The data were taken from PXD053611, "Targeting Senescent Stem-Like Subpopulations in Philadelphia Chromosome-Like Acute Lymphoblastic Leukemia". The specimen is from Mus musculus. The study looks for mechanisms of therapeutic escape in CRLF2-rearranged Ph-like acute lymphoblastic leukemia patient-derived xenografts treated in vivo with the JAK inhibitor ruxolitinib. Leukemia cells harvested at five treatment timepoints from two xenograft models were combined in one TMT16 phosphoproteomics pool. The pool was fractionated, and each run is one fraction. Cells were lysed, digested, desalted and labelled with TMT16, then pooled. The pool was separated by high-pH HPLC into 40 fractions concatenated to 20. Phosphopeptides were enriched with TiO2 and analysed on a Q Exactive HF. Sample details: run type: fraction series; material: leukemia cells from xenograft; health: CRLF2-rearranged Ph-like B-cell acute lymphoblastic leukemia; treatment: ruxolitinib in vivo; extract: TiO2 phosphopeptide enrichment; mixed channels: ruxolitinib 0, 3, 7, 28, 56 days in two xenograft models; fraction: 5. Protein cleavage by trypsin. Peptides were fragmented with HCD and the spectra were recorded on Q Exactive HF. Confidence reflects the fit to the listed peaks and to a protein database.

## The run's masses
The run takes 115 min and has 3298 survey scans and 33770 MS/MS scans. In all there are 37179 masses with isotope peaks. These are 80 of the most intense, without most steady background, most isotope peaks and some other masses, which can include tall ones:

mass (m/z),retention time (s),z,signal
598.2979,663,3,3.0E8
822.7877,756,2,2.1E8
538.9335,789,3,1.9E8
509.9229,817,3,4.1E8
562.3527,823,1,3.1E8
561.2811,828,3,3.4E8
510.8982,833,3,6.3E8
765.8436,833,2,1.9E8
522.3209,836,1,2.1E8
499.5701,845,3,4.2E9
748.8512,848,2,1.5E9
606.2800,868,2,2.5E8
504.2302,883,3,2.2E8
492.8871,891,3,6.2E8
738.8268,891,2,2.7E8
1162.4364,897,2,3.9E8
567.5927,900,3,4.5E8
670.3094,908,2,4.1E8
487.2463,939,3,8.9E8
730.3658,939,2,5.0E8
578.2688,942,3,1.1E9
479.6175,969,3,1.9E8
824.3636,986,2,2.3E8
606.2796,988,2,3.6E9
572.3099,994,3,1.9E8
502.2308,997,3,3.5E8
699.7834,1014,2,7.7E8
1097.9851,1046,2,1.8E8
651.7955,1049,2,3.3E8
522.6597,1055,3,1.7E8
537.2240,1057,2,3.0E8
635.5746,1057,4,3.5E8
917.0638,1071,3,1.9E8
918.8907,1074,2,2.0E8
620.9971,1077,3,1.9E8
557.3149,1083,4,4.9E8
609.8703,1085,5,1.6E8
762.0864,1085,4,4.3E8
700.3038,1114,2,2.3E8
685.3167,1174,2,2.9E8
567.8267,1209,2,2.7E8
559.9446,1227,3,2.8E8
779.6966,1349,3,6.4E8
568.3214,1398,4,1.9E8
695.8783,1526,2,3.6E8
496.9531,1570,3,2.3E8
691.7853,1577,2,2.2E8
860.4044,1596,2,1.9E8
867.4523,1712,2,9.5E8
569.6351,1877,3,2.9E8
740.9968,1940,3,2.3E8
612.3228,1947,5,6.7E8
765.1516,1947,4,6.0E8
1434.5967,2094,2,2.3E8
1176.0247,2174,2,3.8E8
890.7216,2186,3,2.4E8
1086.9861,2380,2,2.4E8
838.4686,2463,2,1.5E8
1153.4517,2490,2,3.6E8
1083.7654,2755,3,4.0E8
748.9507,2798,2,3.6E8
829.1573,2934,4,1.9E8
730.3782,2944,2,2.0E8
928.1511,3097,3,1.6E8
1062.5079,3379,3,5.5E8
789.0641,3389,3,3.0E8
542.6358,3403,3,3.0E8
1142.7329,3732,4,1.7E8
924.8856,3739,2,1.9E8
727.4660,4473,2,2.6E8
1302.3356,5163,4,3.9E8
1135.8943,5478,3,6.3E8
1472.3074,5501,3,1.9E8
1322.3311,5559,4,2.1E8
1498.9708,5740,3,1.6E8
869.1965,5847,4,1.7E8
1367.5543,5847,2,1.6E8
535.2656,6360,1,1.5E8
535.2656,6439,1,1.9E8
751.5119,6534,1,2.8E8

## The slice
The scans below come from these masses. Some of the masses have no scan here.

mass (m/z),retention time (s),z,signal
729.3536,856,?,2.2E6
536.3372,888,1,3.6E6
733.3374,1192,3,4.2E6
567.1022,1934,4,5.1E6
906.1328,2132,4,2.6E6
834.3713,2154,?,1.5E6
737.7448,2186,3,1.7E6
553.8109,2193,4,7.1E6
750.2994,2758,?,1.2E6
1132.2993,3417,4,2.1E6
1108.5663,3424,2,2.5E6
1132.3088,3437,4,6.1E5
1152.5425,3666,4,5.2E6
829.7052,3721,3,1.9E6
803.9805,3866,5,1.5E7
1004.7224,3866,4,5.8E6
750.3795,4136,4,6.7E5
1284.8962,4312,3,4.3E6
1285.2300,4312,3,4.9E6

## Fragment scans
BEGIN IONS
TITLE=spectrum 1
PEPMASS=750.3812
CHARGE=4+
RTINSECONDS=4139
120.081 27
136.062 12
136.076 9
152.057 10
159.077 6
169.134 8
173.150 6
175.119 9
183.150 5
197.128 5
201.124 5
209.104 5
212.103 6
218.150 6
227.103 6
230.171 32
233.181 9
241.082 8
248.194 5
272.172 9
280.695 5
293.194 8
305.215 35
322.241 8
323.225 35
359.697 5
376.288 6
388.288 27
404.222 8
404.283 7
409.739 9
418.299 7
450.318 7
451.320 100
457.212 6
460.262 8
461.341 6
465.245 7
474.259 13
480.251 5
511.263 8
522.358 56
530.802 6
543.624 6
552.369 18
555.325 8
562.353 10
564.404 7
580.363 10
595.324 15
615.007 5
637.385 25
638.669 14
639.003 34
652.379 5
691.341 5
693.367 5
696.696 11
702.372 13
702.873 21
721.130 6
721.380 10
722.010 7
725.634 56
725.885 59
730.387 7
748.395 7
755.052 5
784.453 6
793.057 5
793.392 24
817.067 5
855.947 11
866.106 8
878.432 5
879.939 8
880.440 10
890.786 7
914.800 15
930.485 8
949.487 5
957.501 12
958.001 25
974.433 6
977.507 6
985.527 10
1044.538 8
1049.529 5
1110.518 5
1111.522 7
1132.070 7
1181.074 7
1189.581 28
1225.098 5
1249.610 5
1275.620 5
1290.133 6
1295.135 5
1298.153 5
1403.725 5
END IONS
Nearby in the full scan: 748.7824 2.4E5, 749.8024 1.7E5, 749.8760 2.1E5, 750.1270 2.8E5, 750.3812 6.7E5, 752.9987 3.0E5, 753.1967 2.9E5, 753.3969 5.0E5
Fragment annotation: 451.320 is y1+, 522.358 is y2+, 305.215 is cleaved tag, 120.081 is imm F, 637.385 is y3+, 958.001 is b14-H3PO4++ 13C, 702.873 is b9++ 13C, 595.324 is b7++, 702.372 is b9++, 474.259 is b5++, 957.501 is b14-H3PO4++, 985.527 is y6+, 409.739 is b4++, 930.485 is b5-NH3+, 404.283 is b1+, 748.395 is y11-H3PO4++, 784.453 is y4+, 530.802 is b6++, 376.288 is a1+, 280.695 is b2++, 1403.725 is b9+, 693.367 is b9-H2O++
Hits:
1. (tmtpro)-VREEEIEVDS(ph)RVADNSFDAK(tmtpro) via the M+2 peak [fairly high, 95%]

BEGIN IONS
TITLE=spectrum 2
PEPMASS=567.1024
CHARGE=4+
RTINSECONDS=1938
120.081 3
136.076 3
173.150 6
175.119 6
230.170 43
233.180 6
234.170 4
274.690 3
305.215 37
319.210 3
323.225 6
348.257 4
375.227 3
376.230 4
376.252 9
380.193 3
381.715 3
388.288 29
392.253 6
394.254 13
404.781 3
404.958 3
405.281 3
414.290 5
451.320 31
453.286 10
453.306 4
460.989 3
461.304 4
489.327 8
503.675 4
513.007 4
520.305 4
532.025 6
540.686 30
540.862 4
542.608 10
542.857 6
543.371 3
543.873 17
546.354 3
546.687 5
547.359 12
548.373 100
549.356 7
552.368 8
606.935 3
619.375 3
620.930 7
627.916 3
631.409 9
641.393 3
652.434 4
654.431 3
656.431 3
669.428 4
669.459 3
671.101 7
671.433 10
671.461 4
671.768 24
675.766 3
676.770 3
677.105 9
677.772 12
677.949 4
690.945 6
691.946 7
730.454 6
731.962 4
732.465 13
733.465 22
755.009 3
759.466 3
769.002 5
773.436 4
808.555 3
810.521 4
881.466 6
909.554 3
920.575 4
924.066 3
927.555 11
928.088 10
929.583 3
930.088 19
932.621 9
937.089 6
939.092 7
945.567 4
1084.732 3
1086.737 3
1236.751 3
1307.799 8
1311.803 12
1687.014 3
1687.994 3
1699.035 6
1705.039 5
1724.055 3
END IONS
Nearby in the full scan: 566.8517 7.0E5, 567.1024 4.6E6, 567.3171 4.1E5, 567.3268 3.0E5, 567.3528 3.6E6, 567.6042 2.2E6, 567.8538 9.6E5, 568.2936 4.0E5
Fragment annotation: 548.373 is y2+, 305.215 is cleaved tag, 451.320 is y1+, 927.555 is y7-H3PO4+, 542.608 is precursor-H3PO4++++, 376.252 is b1+, 631.409 is y3-H3PO4+, 489.327 is b6+++, 620.930 is b3++, 542.857 is precursor-H3PO4++++ 13C, 769.002 is b7++, 414.290 is b3+++, 810.521 is b8-H3PO4++, 348.257 is a1+, 513.007 is b7+++, 945.567 is y9++, 759.466 is y5-H3PO4+, 808.555 is b2+, 274.690 is y2++, 405.281 is b2++ 13C, 404.781 is b2++, 669.459 is b4++
Hits:
1. (tmtpro)-AK(tmtpro)K(tmtpro)PAGAT(ph)PK(tmtpro) [high, 99%]

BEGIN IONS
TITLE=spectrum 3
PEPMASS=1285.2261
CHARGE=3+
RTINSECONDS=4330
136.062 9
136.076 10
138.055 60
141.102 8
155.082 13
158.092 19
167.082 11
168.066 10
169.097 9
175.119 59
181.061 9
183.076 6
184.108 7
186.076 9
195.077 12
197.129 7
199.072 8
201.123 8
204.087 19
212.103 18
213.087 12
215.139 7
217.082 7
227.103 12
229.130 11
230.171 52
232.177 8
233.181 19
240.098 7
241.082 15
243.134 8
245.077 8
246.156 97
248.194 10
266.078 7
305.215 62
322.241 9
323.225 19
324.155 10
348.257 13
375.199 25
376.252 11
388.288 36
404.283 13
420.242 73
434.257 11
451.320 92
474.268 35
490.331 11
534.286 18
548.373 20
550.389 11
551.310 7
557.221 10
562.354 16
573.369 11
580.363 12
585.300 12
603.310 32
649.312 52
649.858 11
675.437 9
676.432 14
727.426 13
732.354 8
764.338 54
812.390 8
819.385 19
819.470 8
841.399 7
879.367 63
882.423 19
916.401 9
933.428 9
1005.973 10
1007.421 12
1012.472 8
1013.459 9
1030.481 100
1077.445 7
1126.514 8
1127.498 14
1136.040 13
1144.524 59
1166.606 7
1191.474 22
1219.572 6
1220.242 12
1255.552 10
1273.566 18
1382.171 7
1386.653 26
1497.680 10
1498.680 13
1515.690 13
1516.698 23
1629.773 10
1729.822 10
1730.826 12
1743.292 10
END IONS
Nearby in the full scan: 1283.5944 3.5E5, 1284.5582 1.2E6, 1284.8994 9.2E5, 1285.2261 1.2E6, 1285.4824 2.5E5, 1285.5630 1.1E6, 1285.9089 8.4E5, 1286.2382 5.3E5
Fragment annotation: 1030.481 is y9+, 246.156 is y2+, 420.242 is b1+, 879.367 is b5+, 305.215 is cleaved tag, 1144.524 is y10+, 175.119 is y1+, 764.338 is b4+, 649.312 is b3+, 474.268 is y4+, 603.310 is y5+, 1386.653 is y12+, 375.199 is y3+, 1516.698 is y13+ 13C, 1191.474 is b8-H3PO4+, 158.092 is y1-NH3+, 819.385 is y7+, 212.103 is int. NP, 1273.566 is y11+, 534.286 is b2+, 1127.498 is y10-NH3+, 1498.680 is y13-NH3+, 1515.690 is y13+, 1007.421 is b6+, 585.300 is y5-H2O+, 1730.826 is y15+ 13C, 229.130 is y2-NH3+, 490.331 is int. K(tmtpro)G, 1255.552 is y11-H2O+, 136.076 is imm Y, 557.221 is int. PNSEE, 1497.680 is y13-H2O+, 1729.822 is y15+, 933.428 is y8+, 916.401 is y8-NH3+, 1013.459 is y9-NH3+, 732.354 is y6+, 812.390 is b9-H3PO4++, 1012.472 is y9-H2O+, 243.134 is int. IE, 199.072 is int. SE-H2O, 1126.514 is y10-H2O+, 215.139 is int. TI, 217.082 is int. SE, 197.129 is int. TI-H2O, 184.108 is int. NP-CO
Hits:
1. (tmtpro)-DNDDDQS(ph)DK(tmtpro)GTY(ph)TIELENPNSEEVEAR via the M+2 peak [low, 55%]
2. (tmtpro)-DNDDDQS(ph)DK(tmtpro)GT(ph)YTIELENPNSEEVEAR via the M+2 peak [low, 40%]

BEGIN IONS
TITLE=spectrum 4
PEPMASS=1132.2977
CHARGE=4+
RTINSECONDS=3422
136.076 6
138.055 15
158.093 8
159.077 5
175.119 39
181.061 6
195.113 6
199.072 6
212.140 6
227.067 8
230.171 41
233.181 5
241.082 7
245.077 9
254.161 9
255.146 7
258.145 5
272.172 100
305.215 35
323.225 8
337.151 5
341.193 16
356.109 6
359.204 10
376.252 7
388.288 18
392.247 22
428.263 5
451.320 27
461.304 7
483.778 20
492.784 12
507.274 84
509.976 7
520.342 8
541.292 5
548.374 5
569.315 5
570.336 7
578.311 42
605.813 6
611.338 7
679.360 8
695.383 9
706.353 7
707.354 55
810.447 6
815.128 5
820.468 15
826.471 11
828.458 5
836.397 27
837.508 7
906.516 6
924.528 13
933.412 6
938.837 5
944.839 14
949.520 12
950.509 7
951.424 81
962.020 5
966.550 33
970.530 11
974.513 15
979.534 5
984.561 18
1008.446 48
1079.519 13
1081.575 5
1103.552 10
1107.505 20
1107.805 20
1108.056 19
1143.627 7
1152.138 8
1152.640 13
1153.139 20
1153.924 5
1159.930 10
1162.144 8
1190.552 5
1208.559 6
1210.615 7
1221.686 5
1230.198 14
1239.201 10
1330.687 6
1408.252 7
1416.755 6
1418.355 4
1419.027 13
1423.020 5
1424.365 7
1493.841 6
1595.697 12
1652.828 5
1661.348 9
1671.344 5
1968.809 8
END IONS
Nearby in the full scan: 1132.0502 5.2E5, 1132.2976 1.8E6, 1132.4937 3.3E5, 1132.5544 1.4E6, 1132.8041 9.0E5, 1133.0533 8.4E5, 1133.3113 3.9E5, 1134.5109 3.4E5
Fragment annotation: 272.172 is y2+, 507.274 is b2+, 951.424 is b6+, 707.354 is b4+, 1008.446 is b7+, 578.311 is b3+, 175.119 is y1+, 305.215 is cleaved tag, 966.550 is y8-H3PO4+, 836.397 is b5+, 392.247 is b1+, 1107.505 is b8+, 483.778 is y8-H3PO4++, 341.193 is y3-H3PO4+, 974.513 is int. PK(tmtpro)AEED, 1230.198 is y16-H3PO4++, 1079.519 is a8+, 1595.697 is b13+, 970.530 is y14-H3PO4++, 245.077 is int. ED, 254.161 is y2-H2O+, 679.360 is a4+, 520.342 is int. SK(tmtpro), 158.093 is y1-NH3+, 227.067 is int. ED-H2O, 1968.809 is b16+, 611.338 is y5-H3PO4+, 1210.615 is y10-H3PO4+, 255.146 is y2-NH3+, 837.508 is y7-H3PO4+, 1208.559 is b9+, 933.412 is b6-H2O+, 605.813 is y10-H3PO4++, 1416.755 is y19-H3PO4++, 1190.552 is b9-H2O+, 159.077 is int. TG, 1081.575 is y9-H3PO4+, 541.292 is y9-H3PO4++, 258.145 is int. GVT
Hits:
1. (tmtpro)-SDAEEDGVTGSQDEEDSK(tmtpro)PK(tmtpro)AEEDEILNRS(ph)PR via the M+1 peak [high, 99%]

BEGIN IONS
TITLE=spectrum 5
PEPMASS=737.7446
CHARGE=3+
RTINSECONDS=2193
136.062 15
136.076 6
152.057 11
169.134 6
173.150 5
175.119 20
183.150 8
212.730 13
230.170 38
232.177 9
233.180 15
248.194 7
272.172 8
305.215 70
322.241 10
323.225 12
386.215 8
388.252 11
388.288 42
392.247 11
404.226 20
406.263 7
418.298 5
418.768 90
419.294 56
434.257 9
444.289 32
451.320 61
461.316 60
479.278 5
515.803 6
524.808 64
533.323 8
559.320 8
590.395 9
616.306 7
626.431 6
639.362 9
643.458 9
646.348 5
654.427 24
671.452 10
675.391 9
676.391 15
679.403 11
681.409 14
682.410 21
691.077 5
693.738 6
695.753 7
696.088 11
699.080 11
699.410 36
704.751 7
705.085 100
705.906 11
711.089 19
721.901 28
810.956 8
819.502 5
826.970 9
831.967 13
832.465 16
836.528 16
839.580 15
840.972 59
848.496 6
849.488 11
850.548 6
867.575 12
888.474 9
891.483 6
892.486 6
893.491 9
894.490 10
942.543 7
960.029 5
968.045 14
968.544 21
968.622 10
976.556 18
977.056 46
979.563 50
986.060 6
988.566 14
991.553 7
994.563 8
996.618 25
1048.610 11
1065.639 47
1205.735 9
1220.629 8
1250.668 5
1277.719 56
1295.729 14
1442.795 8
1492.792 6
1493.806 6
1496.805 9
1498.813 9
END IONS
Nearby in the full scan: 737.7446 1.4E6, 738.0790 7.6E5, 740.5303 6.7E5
Fragment annotation: 705.085 is precursor-H3PO4+++, 418.768 is y4++, 305.215 is cleaved tag, 524.808 is y6++, 451.320 is y1+, 461.316 is b1+, 1277.719 is b9-H3PO4+, 1065.639 is b7-H3PO4+, 721.901 is y10-H3PO4++, 996.618 is b6+, 654.427 is b3-NH3+, 832.465 is b12-H3PO4++ 13C, 836.528 is y4+, 839.580 is a5+, 831.967 is b12-H3PO4++, 867.575 is b5+, 1048.610 is y6+, 968.622 is a6+, 671.452 is b3+, 639.362 is b9-H3PO4++, 590.395 is y2-NH3+, 826.970 is y12-H3PO4++, 643.458 is a3+, 1442.795 is y10-H3PO4+, 386.215 is int. TQR, 559.320 is y7-H3PO4++, 533.323 is b7-H3PO4++, 515.803 is y6-H2O++, 850.548 is b5-NH3+, 819.502 is y4-NH3+
Hits:
1. (tmtpro)-RPLPVES(ph)PDTQRK(tmtpro) [high, 99%]

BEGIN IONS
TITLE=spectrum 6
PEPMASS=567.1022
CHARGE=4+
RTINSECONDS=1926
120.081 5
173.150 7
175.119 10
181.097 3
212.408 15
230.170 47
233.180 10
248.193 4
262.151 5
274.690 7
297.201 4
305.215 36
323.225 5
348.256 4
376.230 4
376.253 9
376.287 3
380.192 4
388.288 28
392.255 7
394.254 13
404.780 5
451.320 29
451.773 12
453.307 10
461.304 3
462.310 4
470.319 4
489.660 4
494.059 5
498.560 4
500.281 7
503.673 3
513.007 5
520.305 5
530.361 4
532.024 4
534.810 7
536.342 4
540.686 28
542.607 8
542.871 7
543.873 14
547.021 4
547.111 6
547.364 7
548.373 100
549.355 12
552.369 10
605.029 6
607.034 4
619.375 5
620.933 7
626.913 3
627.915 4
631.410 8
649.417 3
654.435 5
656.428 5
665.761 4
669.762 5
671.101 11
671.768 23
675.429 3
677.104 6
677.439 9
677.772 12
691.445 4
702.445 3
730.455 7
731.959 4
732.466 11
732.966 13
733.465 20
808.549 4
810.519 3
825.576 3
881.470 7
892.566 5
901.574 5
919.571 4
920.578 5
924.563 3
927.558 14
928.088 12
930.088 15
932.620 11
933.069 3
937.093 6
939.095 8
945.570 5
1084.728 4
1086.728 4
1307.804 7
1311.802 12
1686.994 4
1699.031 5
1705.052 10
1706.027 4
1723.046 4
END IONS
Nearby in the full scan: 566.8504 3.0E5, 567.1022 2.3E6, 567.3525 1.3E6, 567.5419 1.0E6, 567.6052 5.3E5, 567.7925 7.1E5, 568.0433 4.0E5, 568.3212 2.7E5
The same precursor as scan 2 and at about the same time. Recurring here: that scan's b2+, b2++, b3++, b7+++, y1+, y2+, y2++ and y9++.
Fragment annotation: 548.373 is y2+, 305.215 is cleaved tag, 451.320 is y1+, 927.558 is y7-H3PO4+, 376.253 is b1+, 631.410 is y3-H3PO4+, 542.607 is precursor-H3PO4++++, 274.690 is y2++, 620.933 is b3++, 513.007 is b7+++, 945.570 is y9++, 404.780 is b2++, 348.256 is a1+, 808.549 is b2+, 530.361 is y2-H2O+, 470.319 is b5+++, 810.519 is b8-H3PO4++, 702.445 is y4-H3PO4+
Hits:
1. (tmtpro)-AK(tmtpro)K(tmtpro)PAGAT(ph)PK(tmtpro) [high, 99%]

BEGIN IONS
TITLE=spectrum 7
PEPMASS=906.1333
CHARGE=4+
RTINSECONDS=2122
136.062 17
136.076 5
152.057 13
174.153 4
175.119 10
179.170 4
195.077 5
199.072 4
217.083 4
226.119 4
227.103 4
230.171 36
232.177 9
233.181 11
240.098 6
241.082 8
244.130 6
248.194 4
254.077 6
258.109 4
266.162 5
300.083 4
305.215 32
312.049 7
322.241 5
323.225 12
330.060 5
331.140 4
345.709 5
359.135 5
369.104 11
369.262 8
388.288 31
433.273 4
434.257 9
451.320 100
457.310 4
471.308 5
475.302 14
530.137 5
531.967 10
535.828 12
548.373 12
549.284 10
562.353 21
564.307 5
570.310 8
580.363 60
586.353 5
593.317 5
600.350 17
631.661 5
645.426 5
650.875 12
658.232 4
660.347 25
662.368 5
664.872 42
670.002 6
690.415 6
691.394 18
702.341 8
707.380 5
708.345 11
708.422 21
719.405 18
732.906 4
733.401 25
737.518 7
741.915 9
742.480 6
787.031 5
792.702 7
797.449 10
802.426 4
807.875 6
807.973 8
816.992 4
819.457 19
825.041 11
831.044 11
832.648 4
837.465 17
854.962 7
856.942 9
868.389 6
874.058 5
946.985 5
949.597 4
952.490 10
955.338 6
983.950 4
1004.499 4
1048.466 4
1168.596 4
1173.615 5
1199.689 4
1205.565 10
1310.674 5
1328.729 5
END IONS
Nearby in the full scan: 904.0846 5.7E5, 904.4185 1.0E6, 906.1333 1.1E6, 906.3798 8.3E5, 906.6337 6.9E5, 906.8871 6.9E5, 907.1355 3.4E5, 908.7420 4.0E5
Fragment annotation: nothing assigned
Hits: unassigned

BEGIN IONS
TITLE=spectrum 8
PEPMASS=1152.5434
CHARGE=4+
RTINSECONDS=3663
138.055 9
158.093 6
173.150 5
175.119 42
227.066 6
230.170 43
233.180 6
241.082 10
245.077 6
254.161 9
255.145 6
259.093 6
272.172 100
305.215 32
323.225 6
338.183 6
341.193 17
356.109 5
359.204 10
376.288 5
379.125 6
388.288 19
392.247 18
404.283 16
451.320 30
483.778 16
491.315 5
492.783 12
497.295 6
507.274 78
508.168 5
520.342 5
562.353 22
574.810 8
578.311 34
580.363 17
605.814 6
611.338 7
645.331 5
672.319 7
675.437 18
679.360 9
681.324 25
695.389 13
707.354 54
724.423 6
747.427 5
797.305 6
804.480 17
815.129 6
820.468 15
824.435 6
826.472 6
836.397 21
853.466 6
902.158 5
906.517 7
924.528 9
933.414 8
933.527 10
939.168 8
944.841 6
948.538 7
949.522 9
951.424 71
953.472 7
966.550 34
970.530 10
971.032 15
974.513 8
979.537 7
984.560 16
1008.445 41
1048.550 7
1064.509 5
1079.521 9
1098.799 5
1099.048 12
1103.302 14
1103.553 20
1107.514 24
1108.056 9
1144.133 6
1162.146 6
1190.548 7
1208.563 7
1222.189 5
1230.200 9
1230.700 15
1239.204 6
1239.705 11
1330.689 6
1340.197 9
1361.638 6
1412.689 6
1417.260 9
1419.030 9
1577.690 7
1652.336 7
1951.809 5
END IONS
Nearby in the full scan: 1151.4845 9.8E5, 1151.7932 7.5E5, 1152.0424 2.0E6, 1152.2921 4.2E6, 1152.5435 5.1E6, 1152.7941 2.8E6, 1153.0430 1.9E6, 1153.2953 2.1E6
Fragment annotation: 272.172 is y2+, 507.274 is b2+, 951.424 is b6+, 707.354 is b4+, 175.119 is y1+, 1008.445 is b7+, 966.550 is y8-H3PO4+, 578.311 is b3+, 305.215 is cleaved tag, 1107.514 is b8+, 836.397 is b5+, 392.247 is b1+, 341.193 is y3-H3PO4+, 483.778 is y8-H3PO4++, 1230.700 is y16-H3PO4++ 13C, 971.032 is y14-H3PO4++ 13C, 970.530 is y14-H3PO4++, 241.082 is int. EE-H2O, 1079.521 is a8+, 254.161 is y2-H2O+, 1230.200 is y16-H3PO4++, 679.360 is a4+, 933.414 is b6-H2O+, 974.513 is int. PK(tmtpro)AEED, 1577.690 is b13-H3PO4+, 1190.548 is b9-H2O+, 1208.563 is b9+, 611.338 is y5-H3PO4+, 158.093 is y1-NH3+, 724.423 is y6-H3PO4+, 227.066 is int. ED-H2O, 259.093 is int. EE, 605.814 is y10-H3PO4++, 497.295 is y4-H3PO4+, 255.145 is y2-NH3+, 245.077 is int. ED, 520.342 is int. SK(tmtpro)
Hits:
1. (tmtpro)-SDAEEDGVTGS(ph)QDEEDSK(tmtpro)PK(tmtpro)AEEDEILNRS(ph)PR via the M+2 peak [medium, 80%]
2. (tmtpro)-SDAEEDGVT(ph)GSQDEEDSK(tmtpro)PK(tmtpro)AEEDEILNRS(ph)PR via the M+2 peak [very low, 10%]
3. (tmtpro)-SDAEEDGVTGSQDEEDS(ph)K(tmtpro)PK(tmtpro)AEEDEILNRS(ph)PR via the M+2 peak [very low, 10%]

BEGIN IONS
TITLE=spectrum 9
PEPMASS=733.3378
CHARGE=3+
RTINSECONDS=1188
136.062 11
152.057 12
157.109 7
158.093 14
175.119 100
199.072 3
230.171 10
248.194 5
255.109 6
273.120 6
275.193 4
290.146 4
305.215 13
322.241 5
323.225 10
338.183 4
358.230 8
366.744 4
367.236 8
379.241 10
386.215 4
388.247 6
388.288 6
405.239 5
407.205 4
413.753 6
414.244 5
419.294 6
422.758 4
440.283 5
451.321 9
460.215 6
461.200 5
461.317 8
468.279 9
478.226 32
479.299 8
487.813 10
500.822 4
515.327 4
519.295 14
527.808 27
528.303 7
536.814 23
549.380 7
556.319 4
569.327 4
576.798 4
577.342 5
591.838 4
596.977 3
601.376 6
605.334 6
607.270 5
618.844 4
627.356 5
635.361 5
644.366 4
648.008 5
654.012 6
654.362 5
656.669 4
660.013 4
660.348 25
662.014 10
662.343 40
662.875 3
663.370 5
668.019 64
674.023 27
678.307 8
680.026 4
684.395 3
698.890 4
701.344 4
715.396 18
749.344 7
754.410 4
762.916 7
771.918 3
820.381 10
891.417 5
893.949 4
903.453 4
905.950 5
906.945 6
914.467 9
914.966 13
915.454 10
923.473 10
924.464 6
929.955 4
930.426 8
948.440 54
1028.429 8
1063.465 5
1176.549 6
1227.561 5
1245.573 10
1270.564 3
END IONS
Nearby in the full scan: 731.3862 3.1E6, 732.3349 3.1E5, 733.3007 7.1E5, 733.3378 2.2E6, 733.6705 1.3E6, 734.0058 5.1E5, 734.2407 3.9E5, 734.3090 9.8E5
Fragment annotation: 175.119 is y1+, 948.440 is y10+, 478.226 is y4+, 158.093 is y1-NH3+, 305.215 is cleaved tag, 1245.573 is y13-H3PO4+, 820.381 is y8+, 379.241 is b4-H3PO4++, 461.317 is b1+, 678.307 is y6+, 930.426 is y10-H2O+, 157.109 is y1-H2O+, 749.344 is y7+, 273.120 is y2-NH3+, 1176.549 is y12+, 460.215 is y4-H2O+, 601.376 is b3-H3PO4+, 1063.465 is y11+, 461.200 is y4-NH3+, 905.950 is b15-H3PO4++, 891.417 is y9+, 607.270 is y5+, 701.344 is y14-H3PO4++, 576.798 is b7-H3PO4++, 290.146 is y2+, 515.327 is b2-NH3+
Hits:
1. (tmtpro)-RAS(ph)RS(ph)LDGAAAAESTDR [high, 99%]

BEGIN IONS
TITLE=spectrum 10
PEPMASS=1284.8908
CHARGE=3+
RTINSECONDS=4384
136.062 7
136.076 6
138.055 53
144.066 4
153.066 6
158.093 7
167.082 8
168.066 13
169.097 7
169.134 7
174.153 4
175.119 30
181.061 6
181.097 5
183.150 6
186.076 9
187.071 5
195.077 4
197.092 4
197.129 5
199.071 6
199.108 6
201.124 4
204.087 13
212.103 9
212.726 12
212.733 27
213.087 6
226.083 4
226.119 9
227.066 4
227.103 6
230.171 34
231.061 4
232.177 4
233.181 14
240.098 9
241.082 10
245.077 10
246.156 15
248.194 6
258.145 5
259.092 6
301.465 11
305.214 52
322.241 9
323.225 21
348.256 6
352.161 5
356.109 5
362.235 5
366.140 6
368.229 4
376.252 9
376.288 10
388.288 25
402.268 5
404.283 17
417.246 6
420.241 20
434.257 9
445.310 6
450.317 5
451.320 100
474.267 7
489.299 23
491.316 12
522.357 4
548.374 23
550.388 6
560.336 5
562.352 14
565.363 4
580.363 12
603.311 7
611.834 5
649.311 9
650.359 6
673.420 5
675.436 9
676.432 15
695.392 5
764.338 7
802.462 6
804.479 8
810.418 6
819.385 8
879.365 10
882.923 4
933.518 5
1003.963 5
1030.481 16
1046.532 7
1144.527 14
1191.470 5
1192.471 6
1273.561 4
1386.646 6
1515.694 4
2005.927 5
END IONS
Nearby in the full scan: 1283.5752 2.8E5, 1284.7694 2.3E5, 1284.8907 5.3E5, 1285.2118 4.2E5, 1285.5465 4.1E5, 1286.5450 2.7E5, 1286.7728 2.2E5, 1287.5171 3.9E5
Fragment annotation: 305.214 is cleaved tag, 175.119 is y1+, 420.241 is b1+, 1030.481 is y9+, 246.156 is y2+, 1144.527 is y10+, 879.365 is b5+, 649.311 is b3+, 819.385 is y7+, 764.338 is b4+, 474.267 is y4+, 158.093 is y1-NH3+, 603.311 is y5+, 136.076 is imm Y, 1386.646 is y12+, 1192.471 is b8-H3PO4+ 13C, 1191.470 is b8-H3PO4+, 1273.561 is y11+, 1515.694 is y13+
Hits:
1. (tmtpro)-DNDDDQS(ph)DK(tmtpro)GTY(ph)TIELENPNSEEVEAR via the M+1 peak [very low, 30%]
2. (tmtpro)-DNDDDQS(ph)DK(tmtpro)GT(ph)YTIELENPNSEEVEAR via the M+1 peak [very low, 25%]
3. (tmtpro)-DNDDDQS(ph)DK(tmtpro)GTYT(ph)IELENPNSEEVEAR via the M+1 peak [very low, 20%]
4. (tmtpro)-DNDDDQ(deam)S(ph)DK(tmtpro)GT(ph)YTIELENPNSEEVEAR [very low, 10%]

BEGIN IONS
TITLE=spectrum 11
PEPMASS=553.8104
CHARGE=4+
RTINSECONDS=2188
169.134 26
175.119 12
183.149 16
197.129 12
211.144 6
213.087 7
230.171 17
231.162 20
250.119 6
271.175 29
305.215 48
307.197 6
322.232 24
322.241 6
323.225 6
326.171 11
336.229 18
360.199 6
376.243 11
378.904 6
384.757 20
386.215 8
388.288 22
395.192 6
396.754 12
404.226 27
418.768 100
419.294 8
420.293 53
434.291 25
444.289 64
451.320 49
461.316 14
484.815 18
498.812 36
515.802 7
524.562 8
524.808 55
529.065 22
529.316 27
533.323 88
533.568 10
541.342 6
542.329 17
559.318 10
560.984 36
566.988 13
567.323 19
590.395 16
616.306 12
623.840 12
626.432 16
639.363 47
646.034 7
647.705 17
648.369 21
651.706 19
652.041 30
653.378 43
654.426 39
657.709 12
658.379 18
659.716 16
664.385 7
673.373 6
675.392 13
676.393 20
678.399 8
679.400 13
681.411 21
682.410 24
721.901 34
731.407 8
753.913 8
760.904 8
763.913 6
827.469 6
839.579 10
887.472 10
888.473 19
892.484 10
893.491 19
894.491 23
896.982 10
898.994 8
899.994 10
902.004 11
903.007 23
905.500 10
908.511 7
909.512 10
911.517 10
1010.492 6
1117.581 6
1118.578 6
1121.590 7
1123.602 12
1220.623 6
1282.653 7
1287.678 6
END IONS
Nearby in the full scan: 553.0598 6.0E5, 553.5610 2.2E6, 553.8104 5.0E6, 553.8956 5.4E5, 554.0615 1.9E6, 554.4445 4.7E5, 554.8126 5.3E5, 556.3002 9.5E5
Fragment annotation: 418.768 is y4++, 533.323 is b7-H3PO4++, 524.808 is y6++, 451.320 is y1+, 305.215 is cleaved tag, 639.363 is b9-H3PO4++, 654.426 is b3-NH3+, 498.812 is b6++, 721.901 is y10-H3PO4++, 271.175 is b2-NH3++, 529.316 is precursor-H3PO4++++ 13C, 434.291 is b5++, 529.065 is precursor-H3PO4++++, 384.757 is b4++, 231.162 is b1++, 336.229 is b3++, 590.395 is y2-NH3+, 461.316 is b1+, 623.840 is y8-H3PO4++, 376.243 is b4-NH3++, 326.171 is int. PVE, 559.318 is y7-H3PO4++, 753.913 is b11-H3PO4++, 386.215 is int. TQR, 515.802 is y6-H2O++, 541.342 is b2-NH3+, 673.373 is y9-H3PO4++
Hits:
1. (tmtpro)-RPLPVES(ph)PDTQRK(tmtpro) via the M+1 peak [high, 98%]

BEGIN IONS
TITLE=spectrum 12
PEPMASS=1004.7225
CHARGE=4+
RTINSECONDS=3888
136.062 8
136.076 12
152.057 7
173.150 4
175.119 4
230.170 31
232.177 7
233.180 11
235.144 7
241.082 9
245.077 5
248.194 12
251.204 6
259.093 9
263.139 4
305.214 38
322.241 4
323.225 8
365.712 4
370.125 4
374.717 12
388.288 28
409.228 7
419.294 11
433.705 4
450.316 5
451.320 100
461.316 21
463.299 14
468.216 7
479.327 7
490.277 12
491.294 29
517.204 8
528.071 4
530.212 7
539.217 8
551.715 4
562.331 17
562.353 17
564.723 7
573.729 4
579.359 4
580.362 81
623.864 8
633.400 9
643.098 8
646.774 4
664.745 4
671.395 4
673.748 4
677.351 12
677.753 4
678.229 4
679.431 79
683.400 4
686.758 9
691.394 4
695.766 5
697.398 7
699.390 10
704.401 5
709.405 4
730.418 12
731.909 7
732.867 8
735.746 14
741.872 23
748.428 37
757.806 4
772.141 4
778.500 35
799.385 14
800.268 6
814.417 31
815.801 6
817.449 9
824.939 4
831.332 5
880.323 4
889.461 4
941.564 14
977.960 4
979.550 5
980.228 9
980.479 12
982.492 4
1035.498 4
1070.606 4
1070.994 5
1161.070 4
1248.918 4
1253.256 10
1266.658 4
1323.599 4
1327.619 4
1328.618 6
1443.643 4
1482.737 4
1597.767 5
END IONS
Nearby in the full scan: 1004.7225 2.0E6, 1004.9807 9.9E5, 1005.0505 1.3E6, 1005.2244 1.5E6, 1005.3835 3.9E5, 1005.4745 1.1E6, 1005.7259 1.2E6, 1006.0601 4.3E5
Fragment annotation: 451.320 is y1+, 580.362 is y2+, 305.214 is cleaved tag, 814.417 is b4+, 491.294 is b1+, 741.872 is y10++, 562.353 is y2-H2O+, 562.331 is b2+, 799.385 is y11++, 463.299 is a1+, 980.479 is precursor-H3PO4++++ 13C, 677.351 is y9++, 490.277 is y5++, 699.390 is b3+, 259.093 is int. EE, 241.082 is int. EE-H2O, 980.228 is precursor-H3PO4++++, 623.864 is b5++, 732.867 is y10-H2O++, 731.909 is b7-H3PO4++, 697.398 is b6++, 979.550 is y5+, 1070.994 is y16++, 245.077 is int. ED, 1597.767 is y11+, 709.405 is y3+, 982.492 is b12-H3PO4++, 977.960 is y14++, 824.939 is b9-H3PO4++, 1482.737 is y10+, 671.395 is a3+, 1161.070 is b15-H3PO4++, 889.461 is b10-H3PO4++, 1266.658 is y8+, 691.394 is y3-H2O+
Hits:
1. (tmtpro)-WAHDK(tmtpro)FS(ph)GEEGEIEDDESGTENREEK(tmtpro) [high, 99%]

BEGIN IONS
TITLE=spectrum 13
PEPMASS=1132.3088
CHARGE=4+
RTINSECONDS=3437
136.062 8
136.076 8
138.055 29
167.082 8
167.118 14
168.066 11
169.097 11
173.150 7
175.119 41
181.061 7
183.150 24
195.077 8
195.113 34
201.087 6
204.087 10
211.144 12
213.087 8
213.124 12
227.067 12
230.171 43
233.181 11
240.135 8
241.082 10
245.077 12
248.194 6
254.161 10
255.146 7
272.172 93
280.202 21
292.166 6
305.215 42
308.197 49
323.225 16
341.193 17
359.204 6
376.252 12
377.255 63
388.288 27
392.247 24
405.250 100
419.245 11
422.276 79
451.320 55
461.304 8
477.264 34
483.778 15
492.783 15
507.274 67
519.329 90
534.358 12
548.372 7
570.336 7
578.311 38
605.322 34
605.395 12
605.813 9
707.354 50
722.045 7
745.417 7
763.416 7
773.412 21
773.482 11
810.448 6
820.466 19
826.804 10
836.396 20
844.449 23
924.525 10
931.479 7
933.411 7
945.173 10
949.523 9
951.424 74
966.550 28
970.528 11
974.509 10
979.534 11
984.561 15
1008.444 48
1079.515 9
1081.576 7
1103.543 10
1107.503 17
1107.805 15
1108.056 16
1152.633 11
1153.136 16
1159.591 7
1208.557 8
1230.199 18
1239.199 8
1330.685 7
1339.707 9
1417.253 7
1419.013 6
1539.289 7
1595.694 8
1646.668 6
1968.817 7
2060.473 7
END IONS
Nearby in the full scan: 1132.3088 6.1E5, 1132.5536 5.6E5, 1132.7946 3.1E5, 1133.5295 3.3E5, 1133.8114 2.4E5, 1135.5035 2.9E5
Fragment annotation: 272.172 is y2+, 951.424 is b6+, 507.274 is b2+, 707.354 is b4+, 1008.444 is b7+, 305.215 is cleaved tag, 175.119 is y1+, 578.311 is b3+, 966.550 is y8-H3PO4+, 392.247 is b1+, 836.396 is b5+, 1230.199 is y16-H3PO4++, 341.193 is y3-H3PO4+, 1107.503 is b8+, 483.778 is y8-H3PO4++, 970.528 is y14-H3PO4++, 254.161 is y2-H2O+, 974.509 is int. PK(tmtpro)AEED, 1079.515 is a8+, 605.813 is y10-H3PO4++, 1595.694 is b13+, 1208.557 is b9+, 1968.817 is b16+, 1081.576 is y9-H3PO4+, 933.411 is b6-H2O+, 255.146 is y2-NH3+
Hits:
1. (tmtpro)-SDAEEDGVTGSQDEEDSK(tmtpro)PK(tmtpro)AEEDEILNRS(ph)PR via the M+1 peak [medium, 80%]
2. (tmtpro)-SDAEEDGVTGSQDEEDS(ph)K(tmtpro)PK(tmtpro)AEEDEILNRSPR via the M+1 peak [very low, 10%]

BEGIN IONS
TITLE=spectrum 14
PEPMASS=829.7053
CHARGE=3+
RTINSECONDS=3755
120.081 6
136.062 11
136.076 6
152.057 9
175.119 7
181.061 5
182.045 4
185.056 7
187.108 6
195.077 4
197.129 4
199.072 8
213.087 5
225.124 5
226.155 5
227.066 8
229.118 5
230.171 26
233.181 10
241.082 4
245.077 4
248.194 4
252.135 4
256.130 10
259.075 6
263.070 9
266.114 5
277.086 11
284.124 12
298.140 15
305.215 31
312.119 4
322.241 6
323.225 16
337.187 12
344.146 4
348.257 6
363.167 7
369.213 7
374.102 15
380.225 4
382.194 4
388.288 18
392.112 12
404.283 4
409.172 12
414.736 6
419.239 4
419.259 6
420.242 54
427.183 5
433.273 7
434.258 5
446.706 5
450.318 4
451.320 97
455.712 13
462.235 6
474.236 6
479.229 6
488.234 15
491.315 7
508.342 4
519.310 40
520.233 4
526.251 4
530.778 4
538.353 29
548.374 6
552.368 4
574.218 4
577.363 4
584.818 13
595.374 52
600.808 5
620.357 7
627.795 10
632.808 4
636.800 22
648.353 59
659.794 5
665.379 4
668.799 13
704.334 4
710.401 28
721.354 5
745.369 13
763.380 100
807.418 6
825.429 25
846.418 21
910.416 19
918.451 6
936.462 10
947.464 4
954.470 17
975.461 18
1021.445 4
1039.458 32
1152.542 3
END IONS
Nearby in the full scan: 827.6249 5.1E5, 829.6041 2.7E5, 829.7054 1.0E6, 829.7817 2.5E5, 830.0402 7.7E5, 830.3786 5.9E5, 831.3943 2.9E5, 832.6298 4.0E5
Fragment annotation: 763.380 is b4+, 451.320 is y1+, 648.353 is b3+, 420.242 is b1+, 595.374 is y3+, 519.310 is b2+, 1039.458 is b6+, 305.215 is cleaved tag, 538.353 is y2+, 710.401 is y4+, 825.429 is y5+, 846.418 is b5-CH4SO+, 910.416 is b5+, 975.461 is b6-CH4SO+, 954.470 is y6+, 374.102 is int. EDM(ox)-H2O, 745.369 is b4-H2O+, 392.112 is int. EDM(ox), 277.086 is int. M(ox)E, 936.462 is y6-H2O+, 263.070 is int. DM(ox), 227.066 is int. ED-H2O, 491.315 is a2+, 620.357 is a3+, 807.418 is y5-H2O+, 259.075 is int. M(ox)E-H2O, 229.118 is int. VE, 577.363 is y3-H2O+, 245.077 is int. ED, 1021.445 is b6-H2O+, 344.146 is int. VED, 1152.542 is b7+
Hits:
1. (tmtpro)-DVEDM(ox)ELS(ph)DVEDDGSK(tmtpro) [high, 99%]

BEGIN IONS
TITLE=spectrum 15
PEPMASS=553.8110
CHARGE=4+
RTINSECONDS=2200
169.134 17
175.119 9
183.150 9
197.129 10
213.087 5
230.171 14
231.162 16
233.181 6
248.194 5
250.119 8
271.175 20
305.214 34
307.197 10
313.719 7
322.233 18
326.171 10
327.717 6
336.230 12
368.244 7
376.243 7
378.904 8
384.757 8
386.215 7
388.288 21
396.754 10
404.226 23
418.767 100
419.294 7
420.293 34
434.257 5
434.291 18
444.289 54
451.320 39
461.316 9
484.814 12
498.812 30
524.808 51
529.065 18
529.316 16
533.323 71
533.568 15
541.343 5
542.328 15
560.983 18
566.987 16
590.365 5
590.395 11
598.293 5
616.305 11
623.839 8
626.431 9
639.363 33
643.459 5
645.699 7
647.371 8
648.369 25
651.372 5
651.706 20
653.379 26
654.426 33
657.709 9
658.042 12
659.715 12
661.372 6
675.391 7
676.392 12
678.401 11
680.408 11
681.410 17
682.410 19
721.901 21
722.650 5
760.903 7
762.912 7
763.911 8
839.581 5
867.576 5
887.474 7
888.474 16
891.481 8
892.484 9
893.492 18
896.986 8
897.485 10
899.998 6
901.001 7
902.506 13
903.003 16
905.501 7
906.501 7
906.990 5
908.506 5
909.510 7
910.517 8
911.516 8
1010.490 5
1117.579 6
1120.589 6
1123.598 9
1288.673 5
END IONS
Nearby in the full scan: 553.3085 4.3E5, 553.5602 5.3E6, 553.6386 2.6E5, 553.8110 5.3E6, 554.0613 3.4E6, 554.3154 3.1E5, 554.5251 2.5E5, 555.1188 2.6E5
Fragment annotation: 418.767 is y4++, 533.323 is b7-H3PO4++, 524.808 is y6++, 451.320 is y1+, 305.214 is cleaved tag, 639.363 is b9-H3PO4++, 654.426 is b3-NH3+, 498.812 is b6++, 721.901 is y10-H3PO4++, 271.175 is b2-NH3++, 434.291 is b5++, 529.065 is precursor-H3PO4++++, 231.162 is b1++, 529.316 is precursor-H3PO4++++ 13C, 336.230 is b3++, 590.395 is y2-NH3+, 326.171 is int. PVE, 461.316 is b1+, 623.839 is y8-H3PO4++, 384.757 is b4++, 376.243 is b4-NH3++, 368.244 is y3++, 386.215 is int. TQR, 327.717 is b3-NH3++, 839.581 is a5+, 867.576 is b5+, 541.343 is b2-NH3+, 598.293 is int. PDTQR, 643.459 is a3+
Hits:
1. (tmtpro)-RPLPVES(ph)PDTQRK(tmtpro) via the M+1 peak [high, 98%]

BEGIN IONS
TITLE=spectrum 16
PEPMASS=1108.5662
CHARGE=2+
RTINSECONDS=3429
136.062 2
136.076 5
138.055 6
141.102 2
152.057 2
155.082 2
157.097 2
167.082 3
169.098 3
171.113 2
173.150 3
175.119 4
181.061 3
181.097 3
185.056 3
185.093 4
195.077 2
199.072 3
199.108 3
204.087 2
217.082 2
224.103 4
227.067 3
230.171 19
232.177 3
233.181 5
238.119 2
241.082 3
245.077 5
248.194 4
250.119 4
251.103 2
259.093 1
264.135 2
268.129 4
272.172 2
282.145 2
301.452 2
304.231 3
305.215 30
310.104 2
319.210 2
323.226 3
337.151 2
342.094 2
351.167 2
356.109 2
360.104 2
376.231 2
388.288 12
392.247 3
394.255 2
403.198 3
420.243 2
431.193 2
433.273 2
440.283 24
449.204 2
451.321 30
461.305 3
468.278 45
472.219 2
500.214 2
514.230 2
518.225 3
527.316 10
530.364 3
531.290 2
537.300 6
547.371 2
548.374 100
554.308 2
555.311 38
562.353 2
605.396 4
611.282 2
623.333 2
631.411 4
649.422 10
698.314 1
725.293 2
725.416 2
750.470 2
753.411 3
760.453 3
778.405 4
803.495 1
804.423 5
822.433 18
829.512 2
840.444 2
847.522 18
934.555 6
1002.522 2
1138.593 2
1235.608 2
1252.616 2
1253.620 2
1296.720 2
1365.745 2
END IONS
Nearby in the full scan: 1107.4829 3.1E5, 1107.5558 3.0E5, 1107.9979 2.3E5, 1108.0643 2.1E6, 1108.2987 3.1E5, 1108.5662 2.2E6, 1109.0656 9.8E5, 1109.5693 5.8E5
Fragment annotation: 548.374 is y2+, 468.278 is b1+, 555.311 is b2+, 451.321 is y1+, 305.215 is cleaved tag, 440.283 is a1+, 847.522 is y5+, 822.433 is b5-H2O+, 649.422 is y3+, 527.316 is a2+, 537.300 is b2-H2O+, 934.555 is y6+, 136.076 is imm Y, 185.093 is int. SP, 631.411 is y3-H2O+, 181.097 is int. PT-H2O, 167.082 is int. SP-H2O, 199.108 is int. PT, 530.364 is y2-H2O+, 753.411 is b4+, 449.204 is int. YSPT, 750.470 is y4+, 725.416 is a4+, 157.097 is int. SP-CO, 840.444 is b5+, 829.512 is y5-H2O+, 171.113 is int. PT-CO, 251.103 is int. YS
Hits:
1. (tmtpro)-YSPTSPT(ph)YSPTTPK(tmtpro) via the M+1 peak [low, 45%]
2. (tmtpro)-YSPTS(ph)PTYSPTTPK(tmtpro) via the M+1 peak [very low, 35%]
3. (tmtpro)-YSPTSPTY(ph)SPTTPK(tmtpro) via the M+1 peak [very low, 15%]

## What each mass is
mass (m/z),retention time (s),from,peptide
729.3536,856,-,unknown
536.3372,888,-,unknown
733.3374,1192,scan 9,(tmtpro)-RAS(ph)RS(ph)LDGAAAAESTDR
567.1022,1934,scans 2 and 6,(tmtpro)-AK(tmtpro)K(tmtpro)PAGAT(ph)PK(tmtpro)
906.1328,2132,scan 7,unknown
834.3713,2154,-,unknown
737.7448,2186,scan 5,(tmtpro)-RPLPVES(ph)PDTQRK(tmtpro)
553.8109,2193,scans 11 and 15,(tmtpro)-RPLPVES(ph)PDTQRK(tmtpro) via the M+1 peak
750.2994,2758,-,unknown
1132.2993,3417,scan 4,(tmtpro)-SDAEEDGVTGSQDEEDSK(tmtpro)PK(tmtpro)AEEDEILNRS(ph)PR via the M+1 peak
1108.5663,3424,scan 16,(tmtpro)-YSPTSPT(ph)YSPTTPK(tmtpro) via the M+1 peak (site uncertain)
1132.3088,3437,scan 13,(tmtpro)-SDAEEDGVTGSQDEEDSK(tmtpro)PK(tmtpro)AEEDEILNRS(ph)PR via the M+1 peak (site uncertain)
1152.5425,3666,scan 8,(tmtpro)-SDAEEDGVTGS(ph)QDEEDSK(tmtpro)PK(tmtpro)AEEDEILNRS(ph)PR via the M+2 peak (site uncertain)
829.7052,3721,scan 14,(tmtpro)-DVEDM(ox)ELS(ph)DVEDDGSK(tmtpro)
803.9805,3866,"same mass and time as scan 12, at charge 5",(tmtpro)-WAHDK(tmtpro)FS(ph)GEEGEIEDDESGTENREEK(tmtpro)
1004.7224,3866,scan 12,(tmtpro)-WAHDK(tmtpro)FS(ph)GEEGEIEDDESGTENREEK(tmtpro)
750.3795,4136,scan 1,(tmtpro)-VREEEIEVDS(ph)RVADNSFDAK(tmtpro) via the M+2 peak
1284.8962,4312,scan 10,(tmtpro)-DNDDDQS(ph)DK(tmtpro)GTY(ph)TIELENPNSEEVEAR via the M+1 peak (modification uncertain)
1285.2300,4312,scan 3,(tmtpro)-DNDDDQS(ph)DK(tmtpro)GTY(ph)TIELENPNSEEVEAR via the M+2 peak (site uncertain)